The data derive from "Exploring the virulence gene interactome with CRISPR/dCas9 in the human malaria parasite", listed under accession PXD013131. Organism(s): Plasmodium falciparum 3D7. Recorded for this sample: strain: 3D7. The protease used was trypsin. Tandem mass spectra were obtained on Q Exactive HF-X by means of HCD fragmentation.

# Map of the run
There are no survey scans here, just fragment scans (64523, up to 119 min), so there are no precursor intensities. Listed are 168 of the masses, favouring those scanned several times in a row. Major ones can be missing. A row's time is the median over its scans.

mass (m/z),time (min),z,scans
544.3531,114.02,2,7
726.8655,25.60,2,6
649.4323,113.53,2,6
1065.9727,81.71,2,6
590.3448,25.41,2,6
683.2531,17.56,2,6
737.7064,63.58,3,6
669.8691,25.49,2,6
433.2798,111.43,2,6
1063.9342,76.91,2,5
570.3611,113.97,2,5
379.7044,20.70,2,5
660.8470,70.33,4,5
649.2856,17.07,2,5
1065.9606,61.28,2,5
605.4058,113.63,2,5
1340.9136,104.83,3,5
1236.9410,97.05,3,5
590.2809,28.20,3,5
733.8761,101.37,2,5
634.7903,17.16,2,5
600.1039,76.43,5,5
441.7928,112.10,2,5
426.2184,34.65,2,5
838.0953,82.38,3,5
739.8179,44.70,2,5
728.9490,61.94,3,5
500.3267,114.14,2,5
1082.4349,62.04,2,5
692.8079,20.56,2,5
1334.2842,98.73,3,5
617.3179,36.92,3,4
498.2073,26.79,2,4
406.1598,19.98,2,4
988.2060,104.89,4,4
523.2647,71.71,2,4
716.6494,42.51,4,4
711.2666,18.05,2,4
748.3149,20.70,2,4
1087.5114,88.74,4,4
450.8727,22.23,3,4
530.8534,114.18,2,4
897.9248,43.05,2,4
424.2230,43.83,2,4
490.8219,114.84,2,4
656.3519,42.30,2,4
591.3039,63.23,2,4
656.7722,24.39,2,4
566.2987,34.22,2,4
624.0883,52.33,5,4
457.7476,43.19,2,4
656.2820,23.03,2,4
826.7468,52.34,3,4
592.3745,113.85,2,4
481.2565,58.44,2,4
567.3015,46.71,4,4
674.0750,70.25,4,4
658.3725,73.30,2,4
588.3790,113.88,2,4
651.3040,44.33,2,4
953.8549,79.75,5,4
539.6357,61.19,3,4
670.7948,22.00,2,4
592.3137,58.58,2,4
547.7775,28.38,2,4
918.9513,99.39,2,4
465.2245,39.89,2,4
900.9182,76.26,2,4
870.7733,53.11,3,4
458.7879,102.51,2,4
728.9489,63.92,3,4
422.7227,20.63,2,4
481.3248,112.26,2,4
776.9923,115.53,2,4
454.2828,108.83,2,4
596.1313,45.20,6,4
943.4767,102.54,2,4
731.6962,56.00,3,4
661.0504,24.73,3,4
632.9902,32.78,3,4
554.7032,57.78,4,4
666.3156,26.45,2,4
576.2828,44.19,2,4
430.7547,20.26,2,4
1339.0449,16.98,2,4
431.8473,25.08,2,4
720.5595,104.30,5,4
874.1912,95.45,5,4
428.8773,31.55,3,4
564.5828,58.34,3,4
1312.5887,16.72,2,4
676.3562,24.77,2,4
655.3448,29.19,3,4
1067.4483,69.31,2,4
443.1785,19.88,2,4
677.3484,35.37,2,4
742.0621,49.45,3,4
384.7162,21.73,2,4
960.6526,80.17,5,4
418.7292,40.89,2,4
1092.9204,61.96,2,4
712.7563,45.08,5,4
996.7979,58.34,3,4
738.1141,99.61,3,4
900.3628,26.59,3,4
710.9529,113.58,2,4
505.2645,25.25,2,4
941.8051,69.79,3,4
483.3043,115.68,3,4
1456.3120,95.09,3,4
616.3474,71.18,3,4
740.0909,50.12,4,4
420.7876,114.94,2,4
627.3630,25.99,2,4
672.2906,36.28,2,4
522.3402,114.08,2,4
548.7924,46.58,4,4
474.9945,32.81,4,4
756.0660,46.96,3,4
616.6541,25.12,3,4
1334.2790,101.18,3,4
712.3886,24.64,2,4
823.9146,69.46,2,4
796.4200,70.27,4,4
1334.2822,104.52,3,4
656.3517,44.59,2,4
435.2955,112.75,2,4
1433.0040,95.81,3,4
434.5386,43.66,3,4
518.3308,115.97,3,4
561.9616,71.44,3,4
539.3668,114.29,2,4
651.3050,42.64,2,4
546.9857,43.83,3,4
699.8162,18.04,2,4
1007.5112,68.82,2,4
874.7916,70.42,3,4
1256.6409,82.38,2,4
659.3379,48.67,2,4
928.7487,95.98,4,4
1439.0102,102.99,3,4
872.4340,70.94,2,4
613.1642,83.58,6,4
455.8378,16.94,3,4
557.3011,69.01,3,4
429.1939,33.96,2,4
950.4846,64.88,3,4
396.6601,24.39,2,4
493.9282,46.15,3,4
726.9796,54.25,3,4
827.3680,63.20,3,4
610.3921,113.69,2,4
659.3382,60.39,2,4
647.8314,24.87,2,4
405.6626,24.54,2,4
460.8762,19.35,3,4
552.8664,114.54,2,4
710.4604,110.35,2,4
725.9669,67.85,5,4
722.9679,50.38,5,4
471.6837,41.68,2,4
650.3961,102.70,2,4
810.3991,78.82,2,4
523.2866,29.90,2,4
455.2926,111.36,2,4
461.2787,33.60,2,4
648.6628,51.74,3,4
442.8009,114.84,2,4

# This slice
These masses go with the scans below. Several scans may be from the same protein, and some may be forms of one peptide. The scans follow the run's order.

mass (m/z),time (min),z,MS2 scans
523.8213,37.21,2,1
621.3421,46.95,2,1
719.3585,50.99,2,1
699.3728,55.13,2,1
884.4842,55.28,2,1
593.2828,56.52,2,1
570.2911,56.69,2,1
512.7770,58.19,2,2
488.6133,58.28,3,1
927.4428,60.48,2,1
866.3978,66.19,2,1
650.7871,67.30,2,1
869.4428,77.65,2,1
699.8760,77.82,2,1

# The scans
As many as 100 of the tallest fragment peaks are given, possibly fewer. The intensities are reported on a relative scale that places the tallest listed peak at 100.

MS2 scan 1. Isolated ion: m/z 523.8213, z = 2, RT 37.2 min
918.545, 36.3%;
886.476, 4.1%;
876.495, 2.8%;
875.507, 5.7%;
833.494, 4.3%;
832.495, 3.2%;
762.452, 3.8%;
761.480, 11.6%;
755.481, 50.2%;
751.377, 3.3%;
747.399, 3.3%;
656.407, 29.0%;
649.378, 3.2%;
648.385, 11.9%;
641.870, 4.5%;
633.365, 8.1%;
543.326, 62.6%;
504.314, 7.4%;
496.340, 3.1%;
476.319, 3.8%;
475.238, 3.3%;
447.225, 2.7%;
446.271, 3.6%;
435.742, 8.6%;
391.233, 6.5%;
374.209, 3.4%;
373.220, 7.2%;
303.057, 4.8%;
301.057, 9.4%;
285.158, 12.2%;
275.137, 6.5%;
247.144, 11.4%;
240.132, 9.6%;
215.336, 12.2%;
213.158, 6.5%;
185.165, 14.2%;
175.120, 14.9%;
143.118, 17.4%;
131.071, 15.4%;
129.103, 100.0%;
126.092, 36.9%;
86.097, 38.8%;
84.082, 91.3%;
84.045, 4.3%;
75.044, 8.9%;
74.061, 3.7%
Call: KYVLPSALR
Chance of being right: 99%
Also possible: n/a
Assignments: {"y1": 175.12, "y4": 446.27, "y5": 543.33, "y6": 656.41, "y7": 755.48, "y8": 918.55, "b3": 391.23, "b4": 504.31, "b2-NH3": 275.14, "b3-H2O": 373.22, "b3-NH3": 374.21, "a4": 476.32, "immonium K-NH3": 84.08, "immonium L/I": 86.10}

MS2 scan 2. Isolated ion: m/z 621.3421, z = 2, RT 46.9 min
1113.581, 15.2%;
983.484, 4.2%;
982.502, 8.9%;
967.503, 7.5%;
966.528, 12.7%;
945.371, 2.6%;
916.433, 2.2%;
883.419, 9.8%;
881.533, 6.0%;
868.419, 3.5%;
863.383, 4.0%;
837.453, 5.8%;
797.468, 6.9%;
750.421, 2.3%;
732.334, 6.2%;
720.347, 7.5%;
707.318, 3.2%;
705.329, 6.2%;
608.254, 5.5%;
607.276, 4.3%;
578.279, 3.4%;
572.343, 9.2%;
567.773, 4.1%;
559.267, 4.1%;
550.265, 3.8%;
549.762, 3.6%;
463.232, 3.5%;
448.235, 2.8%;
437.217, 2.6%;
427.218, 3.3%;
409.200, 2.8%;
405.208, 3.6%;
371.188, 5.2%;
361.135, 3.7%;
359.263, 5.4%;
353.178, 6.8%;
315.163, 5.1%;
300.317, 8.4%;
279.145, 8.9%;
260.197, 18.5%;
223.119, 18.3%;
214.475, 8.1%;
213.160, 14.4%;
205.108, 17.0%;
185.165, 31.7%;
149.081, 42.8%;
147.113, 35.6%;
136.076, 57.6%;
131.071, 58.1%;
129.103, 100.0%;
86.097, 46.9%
Call: KFESDIYVLK
Chance of being right: 99%
Also possible: n/a
Assignments: {"y1": 147.11, "y2": 260.20, "y3": 359.26, "y8": 966.53, "y9": 1113.58, "b3": 405.21, "b5": 607.28, "b6": 720.35, "b7": 883.42, "b8": 982.50, "y1-H2O": 129.10, "immonium L/I": 86.10, "immonium Y": 136.08}

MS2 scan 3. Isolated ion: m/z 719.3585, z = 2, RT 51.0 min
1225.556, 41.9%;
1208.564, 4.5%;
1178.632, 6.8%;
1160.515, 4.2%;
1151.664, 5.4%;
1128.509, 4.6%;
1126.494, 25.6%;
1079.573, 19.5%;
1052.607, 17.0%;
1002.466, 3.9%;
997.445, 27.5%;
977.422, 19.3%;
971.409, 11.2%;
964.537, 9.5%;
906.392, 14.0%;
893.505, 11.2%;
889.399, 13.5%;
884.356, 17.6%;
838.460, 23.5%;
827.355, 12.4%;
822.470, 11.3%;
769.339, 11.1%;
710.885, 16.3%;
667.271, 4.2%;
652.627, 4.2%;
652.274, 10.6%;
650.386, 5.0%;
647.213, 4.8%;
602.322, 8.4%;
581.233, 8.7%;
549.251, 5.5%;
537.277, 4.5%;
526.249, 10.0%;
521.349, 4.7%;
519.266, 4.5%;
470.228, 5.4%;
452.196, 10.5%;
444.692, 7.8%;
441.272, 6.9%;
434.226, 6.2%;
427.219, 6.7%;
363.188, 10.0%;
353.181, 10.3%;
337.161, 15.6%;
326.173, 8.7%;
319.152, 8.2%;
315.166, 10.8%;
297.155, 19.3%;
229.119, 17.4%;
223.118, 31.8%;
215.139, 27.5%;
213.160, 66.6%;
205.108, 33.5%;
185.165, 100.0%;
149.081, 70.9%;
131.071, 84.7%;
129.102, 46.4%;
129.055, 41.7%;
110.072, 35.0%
Call: VIVELDNEYSEK
Chance of being right: 99%
Also possible: n/a
Assignments: {"y3": 363.19, "y4": 526.25, "y6": 769.34, "y7": 884.36, "y8": 997.45, "y9": 1126.49, "y10": 1225.56, "b2": 213.16, "b4": 441.27, "y1-H2O": 129.10, "a2": 185.17}

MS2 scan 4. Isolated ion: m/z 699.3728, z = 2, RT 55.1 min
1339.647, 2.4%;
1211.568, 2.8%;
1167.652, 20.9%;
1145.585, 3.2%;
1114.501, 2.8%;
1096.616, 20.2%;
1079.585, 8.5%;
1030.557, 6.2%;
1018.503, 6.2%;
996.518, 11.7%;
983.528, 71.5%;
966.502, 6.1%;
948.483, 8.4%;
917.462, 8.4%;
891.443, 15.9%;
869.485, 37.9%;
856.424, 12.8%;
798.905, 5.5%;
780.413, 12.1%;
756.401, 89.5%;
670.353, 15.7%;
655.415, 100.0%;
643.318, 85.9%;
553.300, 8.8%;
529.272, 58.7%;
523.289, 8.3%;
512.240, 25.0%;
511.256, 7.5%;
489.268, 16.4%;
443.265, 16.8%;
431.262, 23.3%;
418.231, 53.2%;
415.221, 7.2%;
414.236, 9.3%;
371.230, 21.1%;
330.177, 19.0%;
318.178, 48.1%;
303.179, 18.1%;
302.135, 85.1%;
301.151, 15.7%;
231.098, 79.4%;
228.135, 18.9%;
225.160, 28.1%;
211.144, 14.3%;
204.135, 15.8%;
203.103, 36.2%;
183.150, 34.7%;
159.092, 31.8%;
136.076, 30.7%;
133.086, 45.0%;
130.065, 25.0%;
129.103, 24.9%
Call: TEALNLINPEQR
Chance of being right: 99%
Also possible: n/a
Assignments: {"y2": 303.18, "y5": 643.32, "y6": 756.40, "y8": 983.53, "y9": 1096.62, "y10": 1167.65, "b2": 231.10, "b3": 302.14, "b4": 415.22, "b8": 869.49, "y8-NH3": 966.50, "y9-NH3": 1079.59, "b5-H2O": 511.26, "b5-NH3": 512.24, "a2": 203.10, "internal LN": 228.14}

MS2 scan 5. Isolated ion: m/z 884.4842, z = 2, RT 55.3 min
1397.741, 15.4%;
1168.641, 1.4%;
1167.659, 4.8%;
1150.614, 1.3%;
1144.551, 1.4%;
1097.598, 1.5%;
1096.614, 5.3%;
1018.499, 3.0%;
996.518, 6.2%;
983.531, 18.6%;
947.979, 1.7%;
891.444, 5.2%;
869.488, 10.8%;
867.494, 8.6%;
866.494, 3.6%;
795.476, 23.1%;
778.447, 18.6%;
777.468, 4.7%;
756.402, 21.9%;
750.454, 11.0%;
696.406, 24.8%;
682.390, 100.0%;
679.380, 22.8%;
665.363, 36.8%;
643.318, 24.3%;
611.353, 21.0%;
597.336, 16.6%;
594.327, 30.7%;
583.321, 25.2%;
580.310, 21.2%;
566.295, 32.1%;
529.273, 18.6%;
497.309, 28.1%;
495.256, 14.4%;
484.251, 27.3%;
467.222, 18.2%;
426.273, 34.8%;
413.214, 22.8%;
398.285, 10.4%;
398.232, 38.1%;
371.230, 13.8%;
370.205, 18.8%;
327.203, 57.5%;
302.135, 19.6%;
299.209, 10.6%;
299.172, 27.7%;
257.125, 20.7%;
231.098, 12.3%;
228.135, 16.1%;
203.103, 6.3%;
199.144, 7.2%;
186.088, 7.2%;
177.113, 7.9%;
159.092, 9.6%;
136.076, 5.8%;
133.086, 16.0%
Relative to scan 4, the neutral mass is about 370.22 Da heavier. Recurring here: scan 4's y5, y6, y8, y9 and y10.
Call: EIKTEALNLINPEQR
Chance of being right: 99%
Also possible: n/a
Assignments: {"y4": 529.27, "y5": 643.32, "y6": 756.40, "y7": 869.49, "y8": 983.53, "y9": 1096.61, "y10": 1167.66, "y12": 1397.74, "b3": 371.23, "y10-NH3": 1150.61, "b11-H2O²⁺": 611.35}

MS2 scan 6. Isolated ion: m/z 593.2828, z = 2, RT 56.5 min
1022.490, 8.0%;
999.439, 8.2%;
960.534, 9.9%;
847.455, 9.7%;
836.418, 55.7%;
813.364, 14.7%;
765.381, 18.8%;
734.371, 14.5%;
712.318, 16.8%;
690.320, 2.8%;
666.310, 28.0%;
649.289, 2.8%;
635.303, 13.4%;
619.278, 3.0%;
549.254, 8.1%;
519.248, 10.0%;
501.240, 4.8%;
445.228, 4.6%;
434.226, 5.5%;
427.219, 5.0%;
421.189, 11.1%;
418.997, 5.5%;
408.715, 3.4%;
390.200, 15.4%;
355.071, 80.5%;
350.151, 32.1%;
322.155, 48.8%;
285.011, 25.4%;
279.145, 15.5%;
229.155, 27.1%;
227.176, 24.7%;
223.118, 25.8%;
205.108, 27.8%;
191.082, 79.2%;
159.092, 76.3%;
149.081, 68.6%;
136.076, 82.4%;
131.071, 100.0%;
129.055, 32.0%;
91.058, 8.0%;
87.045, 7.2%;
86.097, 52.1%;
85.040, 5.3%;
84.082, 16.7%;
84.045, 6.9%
Call: YWAVFENEK
Chance of being right: 99%
Also possible: n/a
Assignments: {"y3": 390.20, "y4": 519.25, "y5": 666.31, "y6": 765.38, "y7": 836.42, "y8": 1022.49, "b2": 350.15, "b3": 421.19, "y5-NH3": 649.29, "a2": 322.16, "immonium E-H2O": 84.05, "immonium K-NH3": 84.08, "immonium Y": 136.08, "immonium W": 159.09}

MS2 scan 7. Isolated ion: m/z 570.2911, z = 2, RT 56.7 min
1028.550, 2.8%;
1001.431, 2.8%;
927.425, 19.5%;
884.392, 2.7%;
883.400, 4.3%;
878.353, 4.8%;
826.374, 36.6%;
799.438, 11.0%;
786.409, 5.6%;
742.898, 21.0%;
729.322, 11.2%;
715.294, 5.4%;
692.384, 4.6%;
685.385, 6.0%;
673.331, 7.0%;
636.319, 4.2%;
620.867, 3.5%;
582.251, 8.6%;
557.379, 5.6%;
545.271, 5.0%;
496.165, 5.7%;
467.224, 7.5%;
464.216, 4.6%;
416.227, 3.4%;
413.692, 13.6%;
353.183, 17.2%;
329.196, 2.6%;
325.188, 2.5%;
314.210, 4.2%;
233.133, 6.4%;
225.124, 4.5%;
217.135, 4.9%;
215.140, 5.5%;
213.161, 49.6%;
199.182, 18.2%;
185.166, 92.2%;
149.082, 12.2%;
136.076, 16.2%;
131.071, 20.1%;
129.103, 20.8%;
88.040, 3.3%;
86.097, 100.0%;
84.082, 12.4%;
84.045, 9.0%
Call: VITPFDYER
Chance of being right: 99%
Also possible: n/a
Assignments: {"y3": 467.22, "y4": 582.25, "y5": 729.32, "y6": 826.37, "y6²⁺": 413.69, "y7": 927.43, "y7²⁺": 464.22, "b2": 213.16, "b3": 314.21, "a2": 185.17, "internal IT": 215.14, "immonium E-H2O": 84.05, "immonium L/I": 86.10, "immonium D": 88.04, "immonium Y": 136.08}

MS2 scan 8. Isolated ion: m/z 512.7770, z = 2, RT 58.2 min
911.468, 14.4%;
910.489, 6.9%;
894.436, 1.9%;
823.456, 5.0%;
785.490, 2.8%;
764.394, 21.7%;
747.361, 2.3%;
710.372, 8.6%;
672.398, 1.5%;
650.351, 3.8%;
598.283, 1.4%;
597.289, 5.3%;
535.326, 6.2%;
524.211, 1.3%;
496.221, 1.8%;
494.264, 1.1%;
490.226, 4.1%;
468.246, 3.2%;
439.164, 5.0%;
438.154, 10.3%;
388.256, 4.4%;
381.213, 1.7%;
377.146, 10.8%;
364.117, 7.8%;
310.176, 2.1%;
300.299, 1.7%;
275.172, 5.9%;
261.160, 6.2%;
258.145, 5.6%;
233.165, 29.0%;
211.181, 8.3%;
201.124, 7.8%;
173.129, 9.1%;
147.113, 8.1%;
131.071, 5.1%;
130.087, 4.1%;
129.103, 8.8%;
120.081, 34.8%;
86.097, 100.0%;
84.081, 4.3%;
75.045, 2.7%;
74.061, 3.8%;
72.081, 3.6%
Call: IFNDFLQK
Chance of being right: 99%
Also possible: n/a
Assignments: {"y1": 147.11, "y2": 275.17, "y3": 388.26, "y4": 535.33, "y5": 650.35, "y6": 764.39, "y7": 911.47, "b2": 261.16, "b4": 490.23, "y1-H2O": 129.10, "y1-NH3": 130.09, "y2-NH3": 258.15, "y6-NH3": 747.36, "y7-NH3": 894.44, "a2": 233.17, "internal FND": 377.15, "internal FNDF": 524.21, "immonium K-NH3": 84.08, "immonium L/I": 86.10, "immonium F": 120.08}

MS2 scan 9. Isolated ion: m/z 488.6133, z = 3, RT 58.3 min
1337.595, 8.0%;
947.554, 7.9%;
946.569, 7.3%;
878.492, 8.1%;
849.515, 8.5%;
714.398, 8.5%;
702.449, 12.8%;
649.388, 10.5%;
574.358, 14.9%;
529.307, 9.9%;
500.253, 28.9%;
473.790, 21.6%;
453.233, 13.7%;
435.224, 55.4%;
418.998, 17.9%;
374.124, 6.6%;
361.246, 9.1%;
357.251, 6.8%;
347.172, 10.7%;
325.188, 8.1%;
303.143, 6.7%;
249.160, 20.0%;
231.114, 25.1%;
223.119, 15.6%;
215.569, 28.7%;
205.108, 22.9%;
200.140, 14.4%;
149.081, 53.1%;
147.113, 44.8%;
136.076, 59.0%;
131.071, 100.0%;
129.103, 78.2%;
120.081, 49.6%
Call: QFLEPFKNVTLK
Chance of being right: 98%
Also possible: n/a
Assignments: {"y1": 147.11, "y3": 361.25, "y5": 574.36, "y6": 702.45, "y7": 849.52, "y8": 946.57, "y8²⁺": 473.79, "y1-H2O": 129.10, "y9-H2O²⁺": 529.31, "b4-H2O": 500.25, "immonium F": 120.08}

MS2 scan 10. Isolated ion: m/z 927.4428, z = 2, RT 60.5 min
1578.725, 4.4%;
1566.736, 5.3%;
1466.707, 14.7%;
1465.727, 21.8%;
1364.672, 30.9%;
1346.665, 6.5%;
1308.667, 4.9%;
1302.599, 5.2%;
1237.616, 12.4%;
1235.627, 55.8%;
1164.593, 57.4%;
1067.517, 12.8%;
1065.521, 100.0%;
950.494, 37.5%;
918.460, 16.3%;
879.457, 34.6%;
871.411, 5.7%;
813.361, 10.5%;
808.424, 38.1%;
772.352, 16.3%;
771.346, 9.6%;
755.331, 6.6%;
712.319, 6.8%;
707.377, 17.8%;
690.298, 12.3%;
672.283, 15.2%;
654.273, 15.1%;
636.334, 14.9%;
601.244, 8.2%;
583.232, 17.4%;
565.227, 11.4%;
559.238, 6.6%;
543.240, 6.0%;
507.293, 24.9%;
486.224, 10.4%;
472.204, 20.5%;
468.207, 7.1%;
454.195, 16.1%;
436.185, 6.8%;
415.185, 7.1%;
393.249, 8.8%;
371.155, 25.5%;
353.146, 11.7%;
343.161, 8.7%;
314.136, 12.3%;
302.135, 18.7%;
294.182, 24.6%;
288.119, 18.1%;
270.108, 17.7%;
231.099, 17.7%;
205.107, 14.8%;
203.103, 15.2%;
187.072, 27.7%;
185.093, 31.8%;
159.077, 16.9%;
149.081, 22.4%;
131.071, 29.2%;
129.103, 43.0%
Call: GETTTEAVDAATAENVFK
Chance of being right: 75%
Also possible: n/a
Assignments: {"y2": 294.18, "y3": 393.25, "y4": 507.29, "y5": 636.33, "y6": 707.38, "y7": 808.42, "y8": 879.46, "y9": 950.49, "y10": 1065.52, "y11": 1164.59, "y12": 1235.63, "y13": 1364.67, "y14": 1465.73, "b2": 187.07, "b3": 288.12, "b7": 690.30, "y1-H2O": 129.10, "y13-H2O": 1346.67, "b3-H2O": 270.11, "b4-H2O": 371.16, "b5-H2O": 472.20, "b6-H2O": 601.24, "b7-H2O": 672.28, "b8-H2O": 771.35, "a2": 159.08, "internal TT-H2O": 185.09, "internal TT": 203.10, "internal ET": 231.10, "internal TEA": 302.14, "internal ENV": 343.16, "internal EAVD": 415.19}

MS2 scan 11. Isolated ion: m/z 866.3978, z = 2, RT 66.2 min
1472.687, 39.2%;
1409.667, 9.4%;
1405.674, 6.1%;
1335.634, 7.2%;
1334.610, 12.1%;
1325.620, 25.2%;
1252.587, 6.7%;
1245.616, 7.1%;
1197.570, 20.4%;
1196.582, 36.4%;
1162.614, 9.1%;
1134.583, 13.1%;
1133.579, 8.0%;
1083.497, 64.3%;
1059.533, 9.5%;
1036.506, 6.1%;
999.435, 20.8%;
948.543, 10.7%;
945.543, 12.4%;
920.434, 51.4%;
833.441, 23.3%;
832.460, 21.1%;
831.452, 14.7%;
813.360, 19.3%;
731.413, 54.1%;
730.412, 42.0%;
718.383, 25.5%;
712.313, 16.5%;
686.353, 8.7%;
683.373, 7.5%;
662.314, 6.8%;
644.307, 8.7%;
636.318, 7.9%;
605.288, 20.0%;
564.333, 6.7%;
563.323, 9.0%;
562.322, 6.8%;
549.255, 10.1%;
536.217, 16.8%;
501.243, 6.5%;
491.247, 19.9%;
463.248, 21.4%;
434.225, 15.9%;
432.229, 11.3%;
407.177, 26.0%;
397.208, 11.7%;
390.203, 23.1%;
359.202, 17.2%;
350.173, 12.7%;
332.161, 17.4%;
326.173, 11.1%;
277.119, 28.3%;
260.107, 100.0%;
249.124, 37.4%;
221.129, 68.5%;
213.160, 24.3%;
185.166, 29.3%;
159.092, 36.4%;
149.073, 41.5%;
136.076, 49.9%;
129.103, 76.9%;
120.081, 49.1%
Call: MQFELYSDLNSEQK
Chance of being right: 99%
Also possible: n/a
Assignments: {"y4": 491.25, "y5": 605.29, "y6": 718.38, "y8": 920.43, "y9": 1083.50, "y10": 1196.58, "y11": 1325.62, "y12": 1472.69, "b2": 260.11, "b3": 407.18, "b4": 536.22, "y1-H2O": 129.10, "internal FEL": 390.20, "immonium F": 120.08, "immonium Y": 136.08}

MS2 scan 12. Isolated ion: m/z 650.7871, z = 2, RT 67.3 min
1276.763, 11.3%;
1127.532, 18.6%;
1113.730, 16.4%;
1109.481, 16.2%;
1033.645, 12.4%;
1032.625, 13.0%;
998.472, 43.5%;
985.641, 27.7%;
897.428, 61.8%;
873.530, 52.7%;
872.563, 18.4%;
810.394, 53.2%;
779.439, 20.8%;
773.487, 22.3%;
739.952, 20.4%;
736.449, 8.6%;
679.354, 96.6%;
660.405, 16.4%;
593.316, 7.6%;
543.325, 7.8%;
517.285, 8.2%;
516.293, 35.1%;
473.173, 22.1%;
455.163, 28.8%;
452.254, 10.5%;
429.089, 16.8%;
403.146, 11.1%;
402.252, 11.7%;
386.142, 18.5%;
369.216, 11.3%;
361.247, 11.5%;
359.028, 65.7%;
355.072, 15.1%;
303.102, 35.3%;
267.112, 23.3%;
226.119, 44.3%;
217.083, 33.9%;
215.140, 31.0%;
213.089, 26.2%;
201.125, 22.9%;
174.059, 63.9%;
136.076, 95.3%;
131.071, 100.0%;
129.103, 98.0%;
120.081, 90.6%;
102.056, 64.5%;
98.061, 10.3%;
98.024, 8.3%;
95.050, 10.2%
Call: (ac)-METSMYNNLR
Chance of being right: 99%
Also possible: n/a
Assignments: {"y4": 516.29, "y5": 679.35, "y6": 810.39, "y7": 897.43, "y8": 998.47, "b1": 174.06, "b2": 303.10, "b3-H2O": 386.14, "b4-H2O": 473.17, "immonium E": 102.06, "immonium Y": 136.08}

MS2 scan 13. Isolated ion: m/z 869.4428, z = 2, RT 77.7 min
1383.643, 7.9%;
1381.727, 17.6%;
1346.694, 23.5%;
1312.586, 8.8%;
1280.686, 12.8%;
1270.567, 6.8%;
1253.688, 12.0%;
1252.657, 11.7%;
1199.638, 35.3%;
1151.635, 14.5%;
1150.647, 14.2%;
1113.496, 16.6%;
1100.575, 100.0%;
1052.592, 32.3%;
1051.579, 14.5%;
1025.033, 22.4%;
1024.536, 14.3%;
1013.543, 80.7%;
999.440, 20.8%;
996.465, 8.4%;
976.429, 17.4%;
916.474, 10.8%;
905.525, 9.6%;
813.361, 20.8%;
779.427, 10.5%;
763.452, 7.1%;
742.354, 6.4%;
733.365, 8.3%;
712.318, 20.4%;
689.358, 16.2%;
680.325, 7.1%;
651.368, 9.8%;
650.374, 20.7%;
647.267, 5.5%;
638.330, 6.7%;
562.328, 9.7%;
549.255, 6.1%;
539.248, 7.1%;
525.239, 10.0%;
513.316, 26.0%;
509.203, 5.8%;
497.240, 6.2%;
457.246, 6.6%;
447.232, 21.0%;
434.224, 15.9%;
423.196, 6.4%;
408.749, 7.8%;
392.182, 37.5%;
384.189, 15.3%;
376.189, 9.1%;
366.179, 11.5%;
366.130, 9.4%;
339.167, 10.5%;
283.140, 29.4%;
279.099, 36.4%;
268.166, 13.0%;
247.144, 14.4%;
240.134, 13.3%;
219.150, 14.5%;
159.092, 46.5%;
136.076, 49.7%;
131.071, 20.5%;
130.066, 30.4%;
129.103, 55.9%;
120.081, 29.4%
Call: YDIFVSPNIGTIEGGR
Chance of being right: 90%
Also possible: n/a
Assignments: {"y7": 689.36, "y9": 916.47, "y10": 1013.54, "y11": 1100.58, "y12": 1199.64, "y13": 1346.69, "b2": 279.10, "b3": 392.18, "b4": 539.25, "b5": 638.33, "internal DIF": 376.19, "immonium F": 120.08, "immonium Y": 136.08}

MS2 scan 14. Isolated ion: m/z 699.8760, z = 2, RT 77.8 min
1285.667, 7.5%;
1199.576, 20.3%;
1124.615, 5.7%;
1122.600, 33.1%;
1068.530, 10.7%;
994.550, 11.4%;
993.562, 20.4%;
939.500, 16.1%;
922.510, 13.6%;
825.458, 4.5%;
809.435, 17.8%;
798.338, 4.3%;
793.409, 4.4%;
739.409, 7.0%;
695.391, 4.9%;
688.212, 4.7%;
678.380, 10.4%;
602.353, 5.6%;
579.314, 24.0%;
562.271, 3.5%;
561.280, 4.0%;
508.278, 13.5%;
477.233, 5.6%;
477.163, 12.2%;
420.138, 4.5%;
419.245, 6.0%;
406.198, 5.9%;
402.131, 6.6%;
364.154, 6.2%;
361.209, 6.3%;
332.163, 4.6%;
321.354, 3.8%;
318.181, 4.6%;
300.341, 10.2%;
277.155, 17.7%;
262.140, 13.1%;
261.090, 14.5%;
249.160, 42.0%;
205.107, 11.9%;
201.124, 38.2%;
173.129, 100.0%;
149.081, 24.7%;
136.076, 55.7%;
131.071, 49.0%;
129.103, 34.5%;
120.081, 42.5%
Call: IYEALNYIMIR
Chance of being right: 99%
Also possible: n/a
Assignments: {"y3": 419.25, "y5": 695.39, "y6": 809.44, "y7": 922.51, "y8": 993.56, "y9": 1122.60, "y10": 1285.67, "b2": 277.16, "b3": 406.20, "b4": 477.23, "a2": 249.16, "internal YEA": 364.15, "immonium Y": 136.08}
Likely co-fragmented peptide: TVMENFVAFVDK (2+, m/z 700.35): b2 201.12, y2 262.14, b3 332.16, y3 361.21, y4 508.28, y5 579.31, y6 678.38, y7 825.46, y8 939.50, y10 1199.58

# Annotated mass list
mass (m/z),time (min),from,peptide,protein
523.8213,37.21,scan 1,KYVLPSALR,"60S ribosomal protein L13, putative (Q8IJZ7)"
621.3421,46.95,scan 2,KFESDIYVLK,Elongation factor Tu (Q8IE20)
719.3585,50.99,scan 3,VIVELDNEYSEK,Coatomer subunit delta (Q8II16)
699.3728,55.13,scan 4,TEALNLINPEQR,"60S ribosomal protein L13, putative (Q8IJZ7)"
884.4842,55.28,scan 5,EIKTEALNLINPEQR,"60S ribosomal protein L13, putative (Q8IJZ7)"
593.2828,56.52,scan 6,YWAVFENEK,Dynamin-like protein (Q8IHR4)
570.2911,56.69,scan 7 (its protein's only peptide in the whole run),VITPFDYER,"rRNA biogenesis protein RRP5, putative (Q8IM49) (rests on one peptide)"
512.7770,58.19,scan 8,IFNDFLQK,Inner membrane complex sub-compartment protein 3 (Q8IKM6)
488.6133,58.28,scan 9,QFLEPFKNVTLK,"26S proteasome regulatory subunit RPN7, putative (Q8II71)"
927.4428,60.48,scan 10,GETTTEAVDAATAENVFK (uncertain),-
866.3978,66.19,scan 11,MQFELYSDLNSEQK,Dynamin-like protein (Q8IHR4)
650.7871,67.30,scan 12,(ac)-METSMYNNLR,Dynamin-like protein (Q8IHR4)
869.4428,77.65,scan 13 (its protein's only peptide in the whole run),YDIFVSPNIGTIEGGR,"Chromodomain-helicase-DNA-binding protein 1 homolog, putative (Q8IJG6) (rests on one peptide)"
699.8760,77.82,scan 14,IYEALNYIMIR,"26S proteasome regulatory subunit RPN7, putative (Q8II71)"

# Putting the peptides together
- Scans 1, 4 and 5: 3 peptides of 60S ribosomal protein L13, putative (PF3D7_1004000, Q8IJZ7). These scans cover residues 116-124 and 179-193 of its 202 residues.
- Scans 6, 11 and 12: 3 peptides of Dynamin-like protein (PF3D7_1145400, Q8IHR4). These scans cover residues 1-10, 83-91 and 658-671 of its 837 residues.
- Scans 9 and 14: 2 peptides of 26S proteasome regulatory subunit RPN7, putative (PF3D7_1129200, Q8II71). These scans cover residues 186-196 and 310-321 of its 393 residues.